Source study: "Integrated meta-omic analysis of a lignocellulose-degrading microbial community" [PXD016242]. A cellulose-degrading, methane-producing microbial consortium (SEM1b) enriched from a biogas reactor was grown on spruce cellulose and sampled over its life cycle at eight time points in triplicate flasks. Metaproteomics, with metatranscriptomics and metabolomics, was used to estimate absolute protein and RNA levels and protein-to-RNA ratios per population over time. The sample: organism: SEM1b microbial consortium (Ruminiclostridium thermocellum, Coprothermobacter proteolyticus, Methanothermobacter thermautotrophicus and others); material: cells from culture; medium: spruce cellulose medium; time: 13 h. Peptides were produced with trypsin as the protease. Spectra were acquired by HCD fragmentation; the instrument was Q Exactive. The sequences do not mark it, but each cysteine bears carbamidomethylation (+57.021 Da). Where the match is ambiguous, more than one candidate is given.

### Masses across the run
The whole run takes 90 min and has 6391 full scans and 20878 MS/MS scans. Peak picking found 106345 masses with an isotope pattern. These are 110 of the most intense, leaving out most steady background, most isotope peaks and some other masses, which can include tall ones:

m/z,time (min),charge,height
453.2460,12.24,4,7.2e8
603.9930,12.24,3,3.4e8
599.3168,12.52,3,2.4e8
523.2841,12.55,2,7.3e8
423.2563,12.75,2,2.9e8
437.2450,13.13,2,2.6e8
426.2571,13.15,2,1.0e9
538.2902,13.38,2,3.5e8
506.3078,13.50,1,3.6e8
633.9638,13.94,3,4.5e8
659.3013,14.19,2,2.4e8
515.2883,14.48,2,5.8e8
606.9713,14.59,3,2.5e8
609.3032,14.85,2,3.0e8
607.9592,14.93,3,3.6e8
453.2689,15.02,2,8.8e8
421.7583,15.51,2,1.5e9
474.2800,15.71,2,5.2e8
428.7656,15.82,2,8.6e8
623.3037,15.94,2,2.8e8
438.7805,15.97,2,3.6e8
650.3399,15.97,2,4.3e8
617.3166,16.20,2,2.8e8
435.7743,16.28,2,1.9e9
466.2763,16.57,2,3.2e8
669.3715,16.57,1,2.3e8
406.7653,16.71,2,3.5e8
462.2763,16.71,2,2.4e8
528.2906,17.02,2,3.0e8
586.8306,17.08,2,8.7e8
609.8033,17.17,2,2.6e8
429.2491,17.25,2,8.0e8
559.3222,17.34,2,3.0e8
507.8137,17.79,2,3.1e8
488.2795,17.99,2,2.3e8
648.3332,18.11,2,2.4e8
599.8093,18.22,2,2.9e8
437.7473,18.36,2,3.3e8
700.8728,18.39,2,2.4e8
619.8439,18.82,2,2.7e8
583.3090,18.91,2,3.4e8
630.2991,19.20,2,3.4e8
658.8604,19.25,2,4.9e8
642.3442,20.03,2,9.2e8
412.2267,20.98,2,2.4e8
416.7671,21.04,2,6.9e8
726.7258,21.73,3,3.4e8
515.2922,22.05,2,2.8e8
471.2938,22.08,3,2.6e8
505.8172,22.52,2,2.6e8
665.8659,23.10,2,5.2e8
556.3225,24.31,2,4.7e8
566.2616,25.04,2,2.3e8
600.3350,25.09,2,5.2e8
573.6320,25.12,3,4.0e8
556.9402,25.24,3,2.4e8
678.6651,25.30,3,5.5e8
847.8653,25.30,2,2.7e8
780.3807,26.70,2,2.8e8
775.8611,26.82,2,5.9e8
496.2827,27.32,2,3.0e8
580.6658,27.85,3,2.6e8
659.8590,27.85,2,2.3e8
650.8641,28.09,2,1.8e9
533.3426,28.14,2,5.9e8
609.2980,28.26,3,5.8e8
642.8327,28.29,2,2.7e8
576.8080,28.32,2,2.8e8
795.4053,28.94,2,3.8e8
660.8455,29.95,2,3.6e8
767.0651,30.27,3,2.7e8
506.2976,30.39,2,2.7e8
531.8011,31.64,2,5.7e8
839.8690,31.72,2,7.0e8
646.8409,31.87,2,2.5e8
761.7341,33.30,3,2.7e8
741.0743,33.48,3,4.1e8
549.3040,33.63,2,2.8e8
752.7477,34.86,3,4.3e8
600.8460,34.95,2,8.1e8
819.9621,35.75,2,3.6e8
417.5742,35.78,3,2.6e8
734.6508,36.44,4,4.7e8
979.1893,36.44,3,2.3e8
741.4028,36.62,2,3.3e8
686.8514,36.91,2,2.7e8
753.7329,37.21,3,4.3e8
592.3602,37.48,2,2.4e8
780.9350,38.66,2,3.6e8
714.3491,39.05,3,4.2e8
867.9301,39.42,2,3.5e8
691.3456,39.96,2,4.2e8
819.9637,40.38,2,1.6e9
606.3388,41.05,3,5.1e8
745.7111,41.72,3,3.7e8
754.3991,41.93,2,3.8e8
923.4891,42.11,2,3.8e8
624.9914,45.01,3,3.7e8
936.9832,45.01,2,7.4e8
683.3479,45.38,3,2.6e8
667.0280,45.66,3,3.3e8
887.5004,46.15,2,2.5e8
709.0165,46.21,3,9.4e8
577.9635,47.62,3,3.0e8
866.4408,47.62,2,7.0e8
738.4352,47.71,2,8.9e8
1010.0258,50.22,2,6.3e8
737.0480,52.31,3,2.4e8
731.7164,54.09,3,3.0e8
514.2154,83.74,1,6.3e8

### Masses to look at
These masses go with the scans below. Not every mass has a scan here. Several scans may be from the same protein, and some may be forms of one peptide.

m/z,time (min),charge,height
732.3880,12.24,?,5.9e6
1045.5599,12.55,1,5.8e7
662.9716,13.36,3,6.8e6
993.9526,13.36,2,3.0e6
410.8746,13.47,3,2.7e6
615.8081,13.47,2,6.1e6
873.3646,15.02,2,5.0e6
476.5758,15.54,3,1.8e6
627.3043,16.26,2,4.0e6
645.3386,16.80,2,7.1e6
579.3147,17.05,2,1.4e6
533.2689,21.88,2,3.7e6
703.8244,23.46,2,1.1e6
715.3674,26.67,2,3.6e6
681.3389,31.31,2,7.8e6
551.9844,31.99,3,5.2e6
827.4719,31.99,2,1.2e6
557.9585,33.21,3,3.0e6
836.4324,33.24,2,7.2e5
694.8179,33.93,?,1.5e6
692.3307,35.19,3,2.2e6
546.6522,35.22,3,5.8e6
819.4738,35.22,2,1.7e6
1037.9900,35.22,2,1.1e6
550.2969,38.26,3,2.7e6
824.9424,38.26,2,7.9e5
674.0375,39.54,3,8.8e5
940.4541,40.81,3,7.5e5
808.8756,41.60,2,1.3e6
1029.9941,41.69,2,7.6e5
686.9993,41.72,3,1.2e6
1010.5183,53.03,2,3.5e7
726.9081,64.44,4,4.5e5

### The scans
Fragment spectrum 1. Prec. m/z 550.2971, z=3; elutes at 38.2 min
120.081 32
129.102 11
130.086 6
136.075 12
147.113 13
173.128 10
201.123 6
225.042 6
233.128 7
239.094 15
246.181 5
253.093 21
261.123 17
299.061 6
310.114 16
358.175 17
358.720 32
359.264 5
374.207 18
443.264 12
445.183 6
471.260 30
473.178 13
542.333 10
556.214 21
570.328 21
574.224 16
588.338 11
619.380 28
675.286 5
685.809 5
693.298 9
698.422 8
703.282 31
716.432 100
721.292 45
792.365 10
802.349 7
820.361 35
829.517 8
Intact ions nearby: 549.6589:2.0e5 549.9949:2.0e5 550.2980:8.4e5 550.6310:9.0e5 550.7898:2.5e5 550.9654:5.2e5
Annotation: 147.113 = y1 +K; 246.181 = y2 +V; 359.264 = y3 +L; 619.380 = y5 +PY; 716.432 = y6 +P; 358.720 = y6++; 829.517 = y7 +I; 253.093 = b2 +DH; 310.114 = b3 +G; 473.178 = b4 +Y; 574.224 = b5 +T; 721.292 = b6 +F; 820.361 = b7 +V; 129.102 = y1-H2O; 130.086 = y1-NH3; 556.214 = b5-H2O; 703.282 = b6-H2O; 802.349 = b7-H2O; 445.183 = a4; 693.298 = a6; 792.365 = a7; 233.128 = int. PY-CO; 261.123 = int. PY; 358.175 = int. PPY; 374.207 = int. PYL; 471.260 = int. IPPY; 570.328 = int. PPYLV; 120.081 = F immonium; 136.075 = Y immonium
Possible peptides:
* DHGYTFVIPPYLVK - 99%

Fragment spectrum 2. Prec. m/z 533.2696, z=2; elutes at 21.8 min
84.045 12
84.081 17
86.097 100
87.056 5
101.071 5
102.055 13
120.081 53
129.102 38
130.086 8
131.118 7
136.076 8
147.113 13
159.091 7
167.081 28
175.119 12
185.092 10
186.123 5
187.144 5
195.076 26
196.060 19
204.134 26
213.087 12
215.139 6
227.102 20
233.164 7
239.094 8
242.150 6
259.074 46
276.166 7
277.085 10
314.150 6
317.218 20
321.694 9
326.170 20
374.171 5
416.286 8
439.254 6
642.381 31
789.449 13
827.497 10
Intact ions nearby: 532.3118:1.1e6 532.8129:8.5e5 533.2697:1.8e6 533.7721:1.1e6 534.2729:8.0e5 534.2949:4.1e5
Annotation: 147.113 = y1 +K; 204.134 = y2 +G; 317.218 = y3 +L; 416.286 = y4 +V; 642.381 = y6 +PE; 321.694 = y6++; 129.102 = y1-H2O; 130.086 = y1-NH3; 186.123 = y2-H2O; 102.055 = a1; 326.170 = int. PEV; 439.254 = int. PEVL; 84.045 = E-H2O immonium; 84.081 = K-NH3 immonium; 86.097 = L/I immonium; 136.076 = Y immonium
Possible peptides:
* EMYPEVLGK - 95%

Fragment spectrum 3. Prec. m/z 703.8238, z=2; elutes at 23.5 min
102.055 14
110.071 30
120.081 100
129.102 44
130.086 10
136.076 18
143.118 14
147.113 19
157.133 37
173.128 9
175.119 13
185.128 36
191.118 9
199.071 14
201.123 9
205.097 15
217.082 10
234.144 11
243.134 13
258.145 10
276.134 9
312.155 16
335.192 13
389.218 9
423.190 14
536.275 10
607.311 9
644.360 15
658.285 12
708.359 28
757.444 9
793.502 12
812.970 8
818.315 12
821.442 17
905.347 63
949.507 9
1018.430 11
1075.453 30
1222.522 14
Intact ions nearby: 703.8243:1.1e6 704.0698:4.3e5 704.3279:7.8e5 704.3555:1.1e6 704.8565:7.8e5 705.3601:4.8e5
Annotation: 147.113 = y1 +K; 234.144 = y2 +S; 335.192 = y3 +T; 658.285 = y5 +CY; 818.315 = y6 +C; 905.347 = y7 +S; 1018.430 = y8 +I; 1075.453 = y9 +G; 1222.522 = y10 +F; 185.128 = b2 +LA; 389.218 = b4 +FG; 129.102 = y1-H2O; 130.086 = y1-NH3; 157.133 = a2; 173.128 = int. IS-CO; 201.123 = int. IS; 205.097 = int. FG; 258.145 = int. GIS; 276.134 = int. AFG; 120.081 = F immonium; 136.076 = Y immonium
Possible peptides:
* LAFGISCCYTSK - 99%
Apparently also in the isolation window: ESLEQITALM(+15.99)EK, 2+, precursor 704.36. Ions: 217.082 = b2; 423.190 = y3; 536.275 = y4; 607.311 = y5; 708.359 = y6; 821.442 = y7; 949.507 = y8

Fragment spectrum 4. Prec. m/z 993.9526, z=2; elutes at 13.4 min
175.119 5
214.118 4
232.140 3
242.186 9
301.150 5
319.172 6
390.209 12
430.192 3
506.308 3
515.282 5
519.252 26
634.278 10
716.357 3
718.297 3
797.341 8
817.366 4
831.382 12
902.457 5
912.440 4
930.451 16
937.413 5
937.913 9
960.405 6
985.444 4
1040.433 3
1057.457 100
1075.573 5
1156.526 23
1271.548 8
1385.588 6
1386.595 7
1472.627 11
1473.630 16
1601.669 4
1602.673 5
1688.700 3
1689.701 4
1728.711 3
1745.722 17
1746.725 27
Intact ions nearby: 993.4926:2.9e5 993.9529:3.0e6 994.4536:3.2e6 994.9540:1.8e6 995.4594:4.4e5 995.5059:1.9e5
Annotation: 175.119 = y1 +R; 232.140 = y2 +G; 319.172 = y3 +S; 390.209 = y4 +A; 519.252 = y5 +E; 634.278 = y6 +D; 797.341 = y7 +Y; 960.405 = y8 +Y; 1057.457 = y9 +P; 1156.526 = y10 +V; 1271.548 = y11 +D; 1385.588 = y12 +N; 1472.627 = y13 +S; 1601.669 = y14 +E; 1688.700 = y15 +S; 1745.722 = y16 +G; 937.413 = y17++ +K; 242.186 = b2 +LK; 515.282 = b5 +GSE; 716.357 = b7 +SN; 831.382 = b8 +D; 930.451 = b9 +V; 1040.433 = y9-NH3; 1728.711 = y16-NH3; 912.440 = b9-H2O; 902.457 = a9; 985.444 = prec-NH3++; 937.913 = y17++ isotope; 1386.595 = y12 isotope; 1473.630 = y13 isotope; 1602.673 = y14 isotope; 1689.701 = y15 isotope; 1746.725 = y16 isotope
Possible peptides:
* LKGSESNDVPYYDEASGR - 99%

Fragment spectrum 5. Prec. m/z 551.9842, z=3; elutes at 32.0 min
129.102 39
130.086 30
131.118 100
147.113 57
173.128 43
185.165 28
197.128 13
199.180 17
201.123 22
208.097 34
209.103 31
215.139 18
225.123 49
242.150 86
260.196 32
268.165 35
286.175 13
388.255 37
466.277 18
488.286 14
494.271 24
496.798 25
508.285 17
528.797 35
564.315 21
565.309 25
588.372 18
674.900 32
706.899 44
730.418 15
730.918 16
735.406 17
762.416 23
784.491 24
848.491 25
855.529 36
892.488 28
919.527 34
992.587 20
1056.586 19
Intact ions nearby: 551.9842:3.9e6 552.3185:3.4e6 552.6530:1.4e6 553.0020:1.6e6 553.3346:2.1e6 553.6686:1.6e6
Annotation: 147.113 = y1 +K; 260.196 = y2 +I; 388.255 = y4 +GA; 588.372 = y6 +SI; 848.491 = y8 +LM(+15.99); 1056.586 = y10 +HA; 528.797 = y10++; 564.315 = y11++ +A; 706.899 = y14++ +ATL; 242.150 = b2 +LQ; 919.527 = b9; 129.102 = y1-H2O; 130.086 = y1-NH3; 286.175 = y6-NH3++; 784.491 = y8-CH4SO; 855.529 = y9-CH4SO; 992.587 = y10-CH4SO; 496.798 = y10-CH4SO++; 674.900 = y14-CH4SO++; 762.416 = y15-NH3++; 225.123 = b2-NH3; 173.128 = int. SI-CO; 197.128 = int. TL-H2O; 201.123 = int. SI; 209.103 = int. AH; 215.139 = int. TL
Possible peptides:
* LQATLAHALM(+15.99)SIGAIK - 99%

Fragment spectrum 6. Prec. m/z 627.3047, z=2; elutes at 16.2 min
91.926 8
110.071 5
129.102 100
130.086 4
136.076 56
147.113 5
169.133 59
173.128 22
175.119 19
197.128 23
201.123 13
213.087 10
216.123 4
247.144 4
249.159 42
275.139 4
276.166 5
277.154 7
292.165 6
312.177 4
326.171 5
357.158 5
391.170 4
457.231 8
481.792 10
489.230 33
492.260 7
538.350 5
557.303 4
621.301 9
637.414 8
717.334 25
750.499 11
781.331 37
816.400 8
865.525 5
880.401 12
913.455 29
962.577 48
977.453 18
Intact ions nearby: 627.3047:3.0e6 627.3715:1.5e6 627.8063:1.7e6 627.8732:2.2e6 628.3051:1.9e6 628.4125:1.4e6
Annotation: 175.119 = y1 +R; 492.260 = y4 +AM(+15.99)V; 621.301 = y5 +E; 781.331 = y6 +C; 391.170 = y6++; 880.401 = y7 +V; 977.453 = y8 +P; 489.230 = y8++; 277.154 = b2 +IY; 557.303 = y5-CH4SO; 717.334 = y6-CH4SO; 816.400 = y7-CH4SO; 913.455 = y8-CH4SO; 457.231 = y8-CH4SO++; 249.159 = a2; 357.158 = int. PVC; 136.076 = Y immonium
Possible peptides:
* IYPVCEAM(+15.99)VR - 99%
Apparently also in the isolation window: YKPDIVLLHR, 2+, precursor 627.37. Ions: 292.165 = b2; 312.177 = y2; 637.414 = y5; 750.499 = y6; 865.525 = y7; 962.577 = y8

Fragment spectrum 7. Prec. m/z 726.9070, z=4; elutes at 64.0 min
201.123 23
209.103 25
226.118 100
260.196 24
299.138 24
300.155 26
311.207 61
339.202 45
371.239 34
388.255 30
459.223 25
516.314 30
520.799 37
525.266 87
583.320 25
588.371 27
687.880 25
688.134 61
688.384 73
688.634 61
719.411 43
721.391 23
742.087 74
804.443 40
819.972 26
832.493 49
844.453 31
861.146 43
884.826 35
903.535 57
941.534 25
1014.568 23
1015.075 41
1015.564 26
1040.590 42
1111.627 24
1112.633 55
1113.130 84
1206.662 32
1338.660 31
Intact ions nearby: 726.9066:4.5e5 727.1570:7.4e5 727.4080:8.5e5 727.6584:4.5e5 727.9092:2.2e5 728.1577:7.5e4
Compared with scan 5, the neutral mass is about 1250.67 Da heavier. Recurring here: that scan's y2, y4 and y6.
Annotation: 260.196 = y2 +IK; 388.255 = y4 +GA; 588.371 = y6 +SI; 719.411 = y7 +M; 832.493 = y8 +L; 903.535 = y9 +A; 1040.590 = y10 +H; 520.799 = y10++; 1111.627 = y11 +A; 1014.568 = y19++; 1112.633 = y21++ +PV; 742.087 = y21+++; 687.880 = y27++++; 226.118 = int. PAG; 300.155 = int. LGE; 339.202 = int. PAGL; 459.223 = int. PVFD; 525.266 = int. PAGLGE; 688.134 = y27++++ isotope; 688.384 = y27++++ 2nd isotope; 688.634 = y27++++ 3rd isotope; 1015.075 = y19++ isotope; 1113.130 = y21++ isotope
Possible peptides:
* GVPAGLGEPVFDKLQATLAHALMSIGAIK - 90%

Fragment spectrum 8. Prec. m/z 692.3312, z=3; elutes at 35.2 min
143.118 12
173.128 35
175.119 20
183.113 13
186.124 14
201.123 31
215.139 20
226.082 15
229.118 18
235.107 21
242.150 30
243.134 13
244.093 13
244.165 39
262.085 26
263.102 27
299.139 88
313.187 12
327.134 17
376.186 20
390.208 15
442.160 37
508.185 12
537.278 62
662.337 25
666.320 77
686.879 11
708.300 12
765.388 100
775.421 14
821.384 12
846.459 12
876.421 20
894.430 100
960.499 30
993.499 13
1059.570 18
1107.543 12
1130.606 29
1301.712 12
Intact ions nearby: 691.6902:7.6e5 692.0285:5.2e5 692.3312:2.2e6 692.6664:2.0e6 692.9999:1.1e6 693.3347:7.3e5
Annotation: 175.119 = y1 +R; 390.208 = y3 +NT; 537.278 = y4 +F; 666.320 = y5 +E; 765.388 = y6 +V; 894.430 = y7 +E; 993.499 = y8 +V; 1107.543 = y9 +N; 201.123 = b2 +TV; 876.421 = y7-H2O; 183.113 = b2-H2O; 708.300 = b6-H2O; 821.384 = b7-H2O; 173.128 = a2; 215.139 = int. TL; 226.082 = int. EN-H2O; 229.118 = int. VE; 243.134 = int. LE; 244.093 = int. EN; 262.085 = int. NM(+15.99); 376.186 = int. VEF
Possible peptides:
* TVNM(+15.99)YTLENVEVEFNTR - 99%

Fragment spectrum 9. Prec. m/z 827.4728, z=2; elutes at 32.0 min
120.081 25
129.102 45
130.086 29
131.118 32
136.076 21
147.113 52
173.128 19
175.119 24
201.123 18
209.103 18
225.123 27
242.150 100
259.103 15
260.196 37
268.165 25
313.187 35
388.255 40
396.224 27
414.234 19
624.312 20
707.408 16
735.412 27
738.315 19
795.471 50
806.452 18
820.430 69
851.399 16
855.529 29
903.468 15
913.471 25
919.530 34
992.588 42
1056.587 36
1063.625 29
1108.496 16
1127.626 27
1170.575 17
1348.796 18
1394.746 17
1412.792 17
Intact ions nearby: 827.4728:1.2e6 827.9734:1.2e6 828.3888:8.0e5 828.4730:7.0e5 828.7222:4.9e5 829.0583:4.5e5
The same neutral mass as scan 5, in a different charge state and at about the same time. Recurring here: scan 5's b2, b9, y1, y2, y4 and y10.
Annotation: 147.113 = y1 +K; 260.196 = y2 +I; 388.255 = y4 +GA; 1056.587 = y10; 1127.626 = y11 +A; 1412.792 = y14 +ATL; 242.150 = b2 +LQ; 313.187 = b3 +A; 414.234 = b4 +T; 735.412 = b7 +LAH; 806.452 = b8 +A; 919.530 = b9 +L; 1394.746 = b14; 129.102 = y1-H2O; 130.086 = y1-NH3; 855.529 = y9-CH4SO; 992.588 = y10-CH4SO; 1063.625 = y11-CH4SO; 1348.796 = y14-CH4SO; 225.123 = b2-NH3; 396.224 = b4-H2O; 795.471 = prec-CH4SO++; 173.128 = int. SI-CO; 201.123 = int. SI
Possible peptides:
* LQATLAHALM(+15.99)SIGAIK - 99%
Apparently also in the isolation window: HADNSVNIQEFM(+15.99)IM(+15.99)PVGASSFR, 3+, precursor 828.05. Ions: 175.119 = y1; 209.103 = b2; 624.312 = y6; 738.315 = b7; 820.430 = y8; 851.399 = b8; 1108.496 = b10

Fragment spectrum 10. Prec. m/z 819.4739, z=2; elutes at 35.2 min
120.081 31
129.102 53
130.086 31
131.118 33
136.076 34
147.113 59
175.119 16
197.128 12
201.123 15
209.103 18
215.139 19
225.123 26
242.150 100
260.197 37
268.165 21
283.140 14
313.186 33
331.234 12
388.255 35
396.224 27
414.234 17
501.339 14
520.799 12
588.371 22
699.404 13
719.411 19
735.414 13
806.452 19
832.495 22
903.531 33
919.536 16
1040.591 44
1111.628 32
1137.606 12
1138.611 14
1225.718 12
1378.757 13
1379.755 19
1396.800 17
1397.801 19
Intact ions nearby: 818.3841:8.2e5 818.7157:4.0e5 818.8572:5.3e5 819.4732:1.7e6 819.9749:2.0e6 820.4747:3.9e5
Compared with scan 5, the neutral mass is about 16.00 Da lighter. Recurring here: that scan's b2, b9, y1, y2, y4 and y6. Moved by the same mass, divided by the ion's charge: that scan's y8 to 832.495, y10 to 1040.591, y10++ to 520.799.
Annotation: 147.113 = y1 +K; 260.197 = y2 +I; 331.234 = y3 +A; 388.255 = y4 +G; 501.339 = y5 +I; 588.371 = y6 +S; 719.411 = y7 +M; 832.495 = y8 +L; 903.531 = y9 +A; 1040.591 = y10 +H; 520.799 = y10++; 1111.628 = y11 +A; 1396.800 = y14 +ATL; 242.150 = b2 +LQ; 313.186 = b3 +A; 414.234 = b4 +T; 735.414 = b7 +LAH; 806.452 = b8 +A; 919.536 = b9 +L; 1137.606 = b11 +MS; 1378.757 = b14 +IGA; 129.102 = y1-H2O; 130.086 = y1-NH3; 225.123 = b2-NH3; 396.224 = b4-H2O; 197.128 = int. TL-H2O; 201.123 = int. SI; 209.103 = int. AH; 215.139 = int. TL; 1138.611 = b11 isotope; 1379.755 = b14 isotope; 1397.801 = y14 isotope
Possible peptides:
* LQATLAHALMSIGAIK - 99%

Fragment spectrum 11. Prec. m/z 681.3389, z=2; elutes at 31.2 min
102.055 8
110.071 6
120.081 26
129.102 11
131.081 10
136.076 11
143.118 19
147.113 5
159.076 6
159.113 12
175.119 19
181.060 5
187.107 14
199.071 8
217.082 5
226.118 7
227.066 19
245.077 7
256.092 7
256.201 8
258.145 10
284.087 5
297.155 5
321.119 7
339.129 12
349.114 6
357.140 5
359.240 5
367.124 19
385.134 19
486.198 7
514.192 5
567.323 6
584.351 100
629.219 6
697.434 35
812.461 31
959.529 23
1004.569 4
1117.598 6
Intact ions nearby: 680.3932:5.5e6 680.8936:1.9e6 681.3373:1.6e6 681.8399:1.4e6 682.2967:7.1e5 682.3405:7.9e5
Annotation: 175.119 = y1 +R; 359.240 = y3 +AL; 584.351 = y5 +PQ; 697.434 = y6 +I; 812.461 = y7 +D; 959.529 = y8 +F; 1117.598 = y10 +GT; 245.077 = b2 +ED; 567.323 = y5-NH3; 227.066 = b2-H2O; 284.087 = b3-H2O; 385.134 = b4-H2O; 102.055 = a1; 217.082 = a2; 131.081 = int. GT-CO; 159.076 = int. GT; 226.118 = int. PQ; 297.155 = int. PQA; 120.081 = F immonium
Possible peptides:
* EDGTFDIPQALR - 99%

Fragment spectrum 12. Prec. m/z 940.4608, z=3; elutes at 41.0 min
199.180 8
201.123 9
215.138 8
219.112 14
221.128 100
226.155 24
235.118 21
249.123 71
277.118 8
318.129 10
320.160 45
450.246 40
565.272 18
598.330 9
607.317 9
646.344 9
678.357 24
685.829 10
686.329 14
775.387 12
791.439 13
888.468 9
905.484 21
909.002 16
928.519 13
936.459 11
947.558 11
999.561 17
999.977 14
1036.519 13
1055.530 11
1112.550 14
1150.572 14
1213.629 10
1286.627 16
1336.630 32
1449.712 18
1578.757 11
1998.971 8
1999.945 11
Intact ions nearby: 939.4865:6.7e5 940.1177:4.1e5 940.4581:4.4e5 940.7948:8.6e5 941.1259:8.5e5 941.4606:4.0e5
Annotation: 450.246 = y3 +FQR; 565.272 = y4 +D; 678.357 = y5 +L; 791.439 = y6 +I; 905.484 = y7 +N; 1036.519 = y8 +M; 1150.572 = y9 +N; 1336.630 = y11 +GE; 1449.712 = y12 +I; 1578.757 = y13 +E; 999.977 = y16++ +PHW; 1112.550 = y18++ +PK; 249.123 = b2 +TF; 320.160 = b3 +A; 1055.530 = b9; 685.829 = b11++ +WE; 221.128 = a2; 219.112 = int. FA; 226.155 = int. PK; 235.118 = int. PH; 277.118 = int. FE; 646.344 = int. PKPHW; 775.387 = int. PKPHWE; 686.329 = b11++ isotope
Possible peptides:
* TFAFEPKPHWEIGENMNILDFQR - 99%

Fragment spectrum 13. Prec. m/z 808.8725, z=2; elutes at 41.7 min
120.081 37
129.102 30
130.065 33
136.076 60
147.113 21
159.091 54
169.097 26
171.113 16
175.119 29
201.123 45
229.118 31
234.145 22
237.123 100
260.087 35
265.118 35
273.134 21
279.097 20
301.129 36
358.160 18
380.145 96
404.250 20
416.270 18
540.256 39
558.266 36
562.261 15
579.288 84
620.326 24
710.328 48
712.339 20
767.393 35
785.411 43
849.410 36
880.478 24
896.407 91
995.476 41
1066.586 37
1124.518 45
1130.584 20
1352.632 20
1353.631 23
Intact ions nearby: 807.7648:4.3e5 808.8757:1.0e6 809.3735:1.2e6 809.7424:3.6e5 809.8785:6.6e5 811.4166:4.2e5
Annotation: 175.119 = y1 +R; 579.288 = y5; 710.328 = y6 +M; 896.407 = y7 +W; 995.476 = y8 +V; 1124.518 = y9 +E; 1352.632 = y11 +DI; 265.118 = b2 +TY; 380.145 = b3 +D; 562.261 = y5-NH3; 237.123 = a2; 201.123 = int. DI-CO; 229.118 = int. DI; 279.097 = int. YD; 358.160 = int. DIE; 136.076 = Y immonium; 159.091 = W immonium; 1353.631 = y11 isotope
Possible peptides:
* TYDIEVWMPSYGR - 98%

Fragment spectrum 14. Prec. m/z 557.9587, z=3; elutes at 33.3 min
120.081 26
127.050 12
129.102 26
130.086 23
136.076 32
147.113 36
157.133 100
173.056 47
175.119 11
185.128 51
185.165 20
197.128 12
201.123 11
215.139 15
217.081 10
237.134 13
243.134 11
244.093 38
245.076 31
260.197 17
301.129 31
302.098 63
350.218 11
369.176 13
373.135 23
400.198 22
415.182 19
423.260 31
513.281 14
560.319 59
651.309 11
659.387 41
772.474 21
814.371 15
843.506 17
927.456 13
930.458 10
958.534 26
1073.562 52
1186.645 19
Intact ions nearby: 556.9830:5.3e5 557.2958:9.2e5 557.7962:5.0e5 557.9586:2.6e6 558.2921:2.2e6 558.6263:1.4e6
Annotation: 147.113 = y1 +K; 260.197 = y2 +I; 423.260 = y3 +Y; 560.319 = y4 +H; 659.387 = y5 +V; 772.474 = y6 +I; 843.506 = y7 +A; 958.534 = y8 +D; 1073.562 = y9 +D; 1186.645 = y10 +L; 185.128 = b2 +IA; 129.102 = y1-H2O; 130.086 = y1-NH3; 157.133 = a2; 173.056 = int. GD; 215.139 = int. EL-CO; 217.081 = int. DE-CO; 237.134 = int. VH; 243.134 = int. EL; 244.093 = int. AGD; 245.076 = int. DE; 301.129 = int. HY; 302.098 = int. GDE; 350.218 = int. IVH; 373.135 = int. AGDE; 400.198 = int. VHY; 415.182 = int. GDEL; 513.281 = int. IVHY; 136.076 = Y immonium
Possible peptides:
* IAGDELDDAIVHYIK - 99%

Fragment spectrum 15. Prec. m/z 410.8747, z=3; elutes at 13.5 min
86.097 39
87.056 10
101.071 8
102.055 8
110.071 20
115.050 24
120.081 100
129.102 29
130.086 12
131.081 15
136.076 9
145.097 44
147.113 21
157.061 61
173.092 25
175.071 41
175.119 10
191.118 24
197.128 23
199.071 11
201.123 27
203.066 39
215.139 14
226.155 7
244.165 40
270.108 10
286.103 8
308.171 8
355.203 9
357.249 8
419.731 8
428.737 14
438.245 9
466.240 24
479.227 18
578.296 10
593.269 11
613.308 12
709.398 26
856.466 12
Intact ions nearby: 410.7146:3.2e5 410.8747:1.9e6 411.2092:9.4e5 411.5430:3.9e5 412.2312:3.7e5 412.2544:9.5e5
Annotation: 147.113 = y1 +K; 244.165 = y2 +P; 357.249 = y3 +L; 709.398 = y7; 355.203 = y7++; 856.466 = y8 +F; 428.737 = y8++; 203.066 = b2 +SD; 129.102 = y1-H2O; 130.086 = y1-NH3; 226.155 = y2-H2O; 419.731 = y8-H2O++; 286.103 = b3-H2O; 175.071 = a2; 145.097 = int. TA-CO; 173.092 = int. TA; 308.171 = int. GHL; 86.097 = L/I immonium; 110.071 = H immonium; 120.081 = F immonium
Possible peptides:
* SDTAFGTGHLPK - 99%

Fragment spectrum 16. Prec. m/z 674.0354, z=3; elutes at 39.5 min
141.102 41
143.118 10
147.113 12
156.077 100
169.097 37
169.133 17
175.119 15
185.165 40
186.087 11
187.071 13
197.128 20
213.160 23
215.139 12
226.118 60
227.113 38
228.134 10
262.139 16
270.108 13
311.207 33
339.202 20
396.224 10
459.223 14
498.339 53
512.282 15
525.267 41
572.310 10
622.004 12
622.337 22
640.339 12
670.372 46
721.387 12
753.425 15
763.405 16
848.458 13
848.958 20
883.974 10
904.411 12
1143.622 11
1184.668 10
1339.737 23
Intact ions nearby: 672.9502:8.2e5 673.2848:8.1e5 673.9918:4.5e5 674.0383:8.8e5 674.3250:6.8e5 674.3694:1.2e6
Against scan 7, the neutral mass is about 884.51 Da lighter. Moved by the same mass, divided by the ion's charge: scan 7's y10 to 156.077 (y1 here), y11 to 227.113 (y2 here), y19++ to 572.310 (y10++ here), y21++ to 670.372 (y12++ here).
Annotation: 156.077 = y1 +H; 227.113 = y2 +A; 512.282 = y5 +ATL; 640.339 = y6 +Q; 753.425 = y7 +L; 1143.622 = y10 +FDK; 572.310 = y10++; 1339.737 = y12 +PV; 670.372 = y12++; 763.405 = y14++ +GE; 848.458 = y16++ +GL; 883.974 = y17++ +A; 622.004 = y18+++ +P; 226.118 = int. PAG; 228.134 = int. GLG; 339.202 = int. PAGL; 396.224 = int. PAGLG; 459.223 = int. PVFD; 525.267 = int. PAGLGE; 622.337 = y18+++ isotope; 848.958 = y16++ isotope
Possible peptides:
* GVPAGLGEPVFDKLQATLAH - 99%

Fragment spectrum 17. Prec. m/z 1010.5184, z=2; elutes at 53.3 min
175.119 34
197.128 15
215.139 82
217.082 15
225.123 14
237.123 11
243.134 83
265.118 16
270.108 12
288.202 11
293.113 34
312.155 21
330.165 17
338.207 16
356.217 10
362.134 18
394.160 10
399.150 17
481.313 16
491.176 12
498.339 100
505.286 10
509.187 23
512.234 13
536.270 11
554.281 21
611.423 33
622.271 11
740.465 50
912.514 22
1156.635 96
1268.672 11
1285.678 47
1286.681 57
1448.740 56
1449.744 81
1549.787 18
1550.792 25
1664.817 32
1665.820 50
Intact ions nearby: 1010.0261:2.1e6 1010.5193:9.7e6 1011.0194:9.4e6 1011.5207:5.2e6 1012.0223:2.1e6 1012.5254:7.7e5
Annotation: no assignments
Possible peptides: no confident match

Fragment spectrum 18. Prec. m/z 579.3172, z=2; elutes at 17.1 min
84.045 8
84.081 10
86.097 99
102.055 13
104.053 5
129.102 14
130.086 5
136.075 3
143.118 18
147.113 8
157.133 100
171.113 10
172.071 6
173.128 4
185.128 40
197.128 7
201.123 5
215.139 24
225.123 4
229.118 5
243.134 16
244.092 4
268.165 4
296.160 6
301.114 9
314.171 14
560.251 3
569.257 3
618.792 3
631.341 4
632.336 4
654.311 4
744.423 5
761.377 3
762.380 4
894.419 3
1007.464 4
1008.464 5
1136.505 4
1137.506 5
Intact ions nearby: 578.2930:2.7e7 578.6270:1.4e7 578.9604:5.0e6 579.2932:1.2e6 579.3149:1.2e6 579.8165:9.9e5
Annotation: 147.113 = y1 +K; 631.341 = y7; 744.423 = y8 +L; 172.071 = b2 +NG; 301.114 = b3 +E; 129.102 = y1-H2O; 130.086 = y1-NH3; 201.123 = y2-NH3; 244.092 = int. GDA; 84.045 = E-H2O immonium; 84.081 = K-NH3 immonium; 86.097 = L/I immonium; 102.055 = E immonium
Possible peptides:
* NGEILAVGDAAK - 90%

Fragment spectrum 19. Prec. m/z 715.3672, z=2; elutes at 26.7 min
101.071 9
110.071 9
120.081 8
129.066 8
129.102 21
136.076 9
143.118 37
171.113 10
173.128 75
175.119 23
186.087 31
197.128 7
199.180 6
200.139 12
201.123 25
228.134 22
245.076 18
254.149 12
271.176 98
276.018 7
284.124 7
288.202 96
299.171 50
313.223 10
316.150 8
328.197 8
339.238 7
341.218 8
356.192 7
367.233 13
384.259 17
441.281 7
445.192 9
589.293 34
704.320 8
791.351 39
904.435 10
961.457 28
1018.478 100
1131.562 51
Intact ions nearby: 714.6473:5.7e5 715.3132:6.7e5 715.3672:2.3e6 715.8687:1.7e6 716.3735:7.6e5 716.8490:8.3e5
Annotation: 175.119 = y1 +R; 288.202 = y2 +I; 589.293 = y5 +GED; 704.320 = y6 +N(+0.98); 791.351 = y7 +S; 904.435 = y8 +I; 961.457 = y9 +G; 1018.478 = y10 +G; 1131.562 = y11 +L; 129.066 = b2 +AG; 186.087 = b3 +G; 299.171 = b4 +I; 271.176 = y2-NH3; 101.071 = a2; 143.118 = int. GI-CO; 171.113 = int. GI; 173.128 = int. IS-CO; 201.123 = int. IS; 228.134 = int. GGI; 245.076 = int. ED; 316.150 = int. ISN(+0.98); 341.218 = int. GGIL
Possible peptides:
* AGGILGGISN(+0.98)GEDIR - 99%

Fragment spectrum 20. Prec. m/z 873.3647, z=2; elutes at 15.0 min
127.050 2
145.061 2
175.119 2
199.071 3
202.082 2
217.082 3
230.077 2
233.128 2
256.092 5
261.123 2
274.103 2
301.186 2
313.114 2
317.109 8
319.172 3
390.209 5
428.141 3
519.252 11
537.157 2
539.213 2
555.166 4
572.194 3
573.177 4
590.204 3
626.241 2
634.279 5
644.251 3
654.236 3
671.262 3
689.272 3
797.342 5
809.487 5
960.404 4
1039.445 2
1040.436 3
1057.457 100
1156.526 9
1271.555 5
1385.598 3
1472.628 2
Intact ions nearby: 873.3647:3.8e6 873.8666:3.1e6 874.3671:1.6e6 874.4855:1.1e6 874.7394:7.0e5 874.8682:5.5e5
Compared with scan 4, the neutral mass is about 241.18 Da lighter. Shared peaks include scan 4's y6, y7, y8, y9, y10, y11, y12 and y13. Moved by the same mass: scan 4's b5 to 274.103 (b3 here), b8 to 590.204 (b6 here), b9 to 689.272 (b7 here).
Annotation: 175.119 = y1 +R; 319.172 = y3 +SG; 390.209 = y4 +A; 519.252 = y5 +E; 634.279 = y6 +D; 797.342 = y7 +Y; 960.404 = y8 +Y; 1057.457 = y9 +P; 1156.526 = y10 +V; 1271.555 = y11 +D; 1385.598 = y12 +N; 1472.628 = y13 +S; 145.061 = b2 +GS; 274.103 = b3 +E; 590.204 = b6 +SND; 689.272 = b7 +V; 1039.445 = y9-H2O; 1040.436 = y9-NH3; 127.050 = b2-H2O; 256.092 = b3-H2O; 572.194 = b6-H2O; 573.177 = b6-NH3; 671.262 = b7-H2O; 199.071 = int. SE-H2O; 202.082 = int. SN; 217.082 = int. SE; 230.077 = int. ND; 233.128 = int. PY-CO; 261.123 = int. PY; 317.109 = int. SND; 539.213 = int. PYYD
Possible peptides:
* GSESNDVPYYDEASGR - 99%

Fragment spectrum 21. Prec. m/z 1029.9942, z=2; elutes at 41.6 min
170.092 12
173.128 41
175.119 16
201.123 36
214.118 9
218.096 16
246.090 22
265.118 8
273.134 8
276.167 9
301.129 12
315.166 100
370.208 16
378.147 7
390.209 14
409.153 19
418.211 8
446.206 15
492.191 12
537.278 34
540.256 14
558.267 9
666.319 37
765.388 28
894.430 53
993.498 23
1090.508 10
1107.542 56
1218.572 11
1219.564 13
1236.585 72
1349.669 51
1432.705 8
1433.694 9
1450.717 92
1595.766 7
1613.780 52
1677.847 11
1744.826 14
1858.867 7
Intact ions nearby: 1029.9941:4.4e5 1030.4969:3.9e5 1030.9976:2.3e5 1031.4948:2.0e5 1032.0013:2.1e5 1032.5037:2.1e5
Against scan 8, this peptide measures about 16.00 Da lighter. Shared peaks include scan 8's y1, y3, y4, y5, y6, y7, y8 and y9.
Annotation: 175.119 = y1 +R; 276.167 = y2 +T; 390.209 = y3 +N; 537.278 = y4 +F; 666.319 = y5 +E; 765.388 = y6 +V; 894.430 = y7 +E; 993.498 = y8 +V; 1107.542 = y9 +N; 1236.585 = y10 +E; 1349.669 = y11 +L; 1450.717 = y12 +T; 1613.780 = y13 +Y; 1744.826 = y14 +M; 1858.867 = y15 +N; 201.123 = b2 +TV; 315.166 = b3 +N; 446.206 = b4 +M; 1090.508 = y9-NH3; 1218.572 = y10-H2O; 1219.564 = y10-NH3; 1432.705 = y12-H2O; 1433.694 = y12-NH3; 1595.766 = y13-H2O; 173.128 = a2; 418.211 = a4; 214.118 = int. VN; 218.096 = int. NM-CO; 246.090 = int. NM; 265.118 = int. YT; 409.153 = int. NMY
Possible peptides:
* TVNMYTLENVEVEFNTR - 99%

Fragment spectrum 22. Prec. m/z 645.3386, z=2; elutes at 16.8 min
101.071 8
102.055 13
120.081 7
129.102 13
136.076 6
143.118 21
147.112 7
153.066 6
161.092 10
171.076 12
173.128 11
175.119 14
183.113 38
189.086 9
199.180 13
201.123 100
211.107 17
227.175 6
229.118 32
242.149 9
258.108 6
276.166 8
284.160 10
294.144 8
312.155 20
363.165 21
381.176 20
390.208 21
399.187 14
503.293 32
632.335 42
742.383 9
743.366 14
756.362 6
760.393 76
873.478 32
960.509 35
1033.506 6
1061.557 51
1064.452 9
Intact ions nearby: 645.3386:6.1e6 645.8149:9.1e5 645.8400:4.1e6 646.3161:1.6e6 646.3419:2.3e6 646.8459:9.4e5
Annotation: 175.119 = y1 +R; 276.166 = y2 +T; 390.208 = y3 +N; 503.293 = y4 +L; 632.335 = y5 +E; 760.393 = y6 +Q; 873.478 = y7 +L; 960.509 = y8 +S; 1061.557 = y9 +T; 229.118 = b2 +EV; 742.383 = y6-H2O; 743.366 = y6-NH3; 211.107 = b2-H2O; 312.155 = b3-H2O; 399.187 = b4-H2O; 102.055 = a1; 201.123 = a2; 161.092 = int. TS-CO; 171.076 = int. TS-H2O; 189.086 = int. TS; 242.149 = int. LQ; 258.108 = int. QE; 101.071 = Q immonium
Possible peptides:
* EVTSLQELNTR - 99%

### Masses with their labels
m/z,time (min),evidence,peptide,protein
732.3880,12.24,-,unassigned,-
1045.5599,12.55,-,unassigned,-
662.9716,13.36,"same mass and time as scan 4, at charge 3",LKGSESNDVPYYDEASGR,aroC
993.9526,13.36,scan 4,LKGSESNDVPYYDEASGR,aroC
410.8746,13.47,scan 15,SDTAFGTGHLPK,serS
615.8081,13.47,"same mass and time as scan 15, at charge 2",SDTAFGTGHLPK,serS
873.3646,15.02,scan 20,GSESNDVPYYDEASGR,aroC
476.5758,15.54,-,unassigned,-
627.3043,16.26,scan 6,IYPVCEAM(+15.99)VR,aroC
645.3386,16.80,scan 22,EVTSLQELNTR,serS
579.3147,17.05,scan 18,NGEILAVGDAAK,mreB
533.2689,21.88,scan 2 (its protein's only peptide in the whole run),EMYPEVLGK,Extracellular ligand-binding receptor (U4QJA4) (rests on one peptide)
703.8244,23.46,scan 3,LAFGISCCYTSK,Radical SAM domain protein (L7VUN2)
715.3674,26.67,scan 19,AGGILGGISN(+0.98)GEDIR,aroC
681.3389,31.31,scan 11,EDGTFDIPQALR,serS
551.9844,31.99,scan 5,LQATLAHALM(+15.99)SIGAIK,aroC
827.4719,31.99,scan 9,LQATLAHALM(+15.99)SIGAIK,aroC
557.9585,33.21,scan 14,IAGDELDDAIVHYIK,mreB
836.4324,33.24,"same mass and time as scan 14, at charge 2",IAGDELDDAIVHYIK,mreB
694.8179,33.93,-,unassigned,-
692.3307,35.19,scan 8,TVNM(+15.99)YTLENVEVEFNTR,aroC
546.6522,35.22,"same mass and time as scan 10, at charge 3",LQATLAHALMSIGAIK,aroC
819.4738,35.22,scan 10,LQATLAHALMSIGAIK,aroC
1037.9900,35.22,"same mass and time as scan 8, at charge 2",TVNM(+15.99)YTLENVEVEFNTR,aroC
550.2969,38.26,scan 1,DHGYTFVIPPYLVK,serS
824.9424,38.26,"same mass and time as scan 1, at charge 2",DHGYTFVIPPYLVK,serS
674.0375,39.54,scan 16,GVPAGLGEPVFDKLQATLAH,aroC
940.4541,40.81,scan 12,TFAFEPKPHWEIGENMNILDFQR,serS
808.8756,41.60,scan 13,TYDIEVWMPSYGR,serS
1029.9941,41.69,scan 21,TVNMYTLENVEVEFNTR,aroC
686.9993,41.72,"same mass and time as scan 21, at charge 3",TVNMYTLENVEVEFNTR,aroC
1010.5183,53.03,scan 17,unassigned,-
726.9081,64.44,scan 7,GVPAGLGEPVFDKLQATLAHALMSIGAIK,aroC

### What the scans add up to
- Scans 1, 11, 12, 13, 15 and 22: 6 peptides of Serine--tRNA ligase (serS, B5Y8D8, Coprothermobacter proteolyticus). These scans cover residues 41-51, 132-154, 188-213, 334-346 and 402-413 of its 418 residues.
- Scans 4, 5, 6, 7, 8, 9, 10, 16, 19, 20 and 21: 8 peptides of Chorismate synthase (aroC, A3DDD8, Acetivibrio thermocellus). These scans cover residues 236-264, 277-294, 302-316, 333-349 and 358-367 of its 394 residues.
- Scans 14 and 18: 2 peptides of Cell shape-determining protein MreB (mreB, A3DBK0, Acetivibrio thermocellus). These scans cover residues 40-51 and 179-193 of its 340 residues.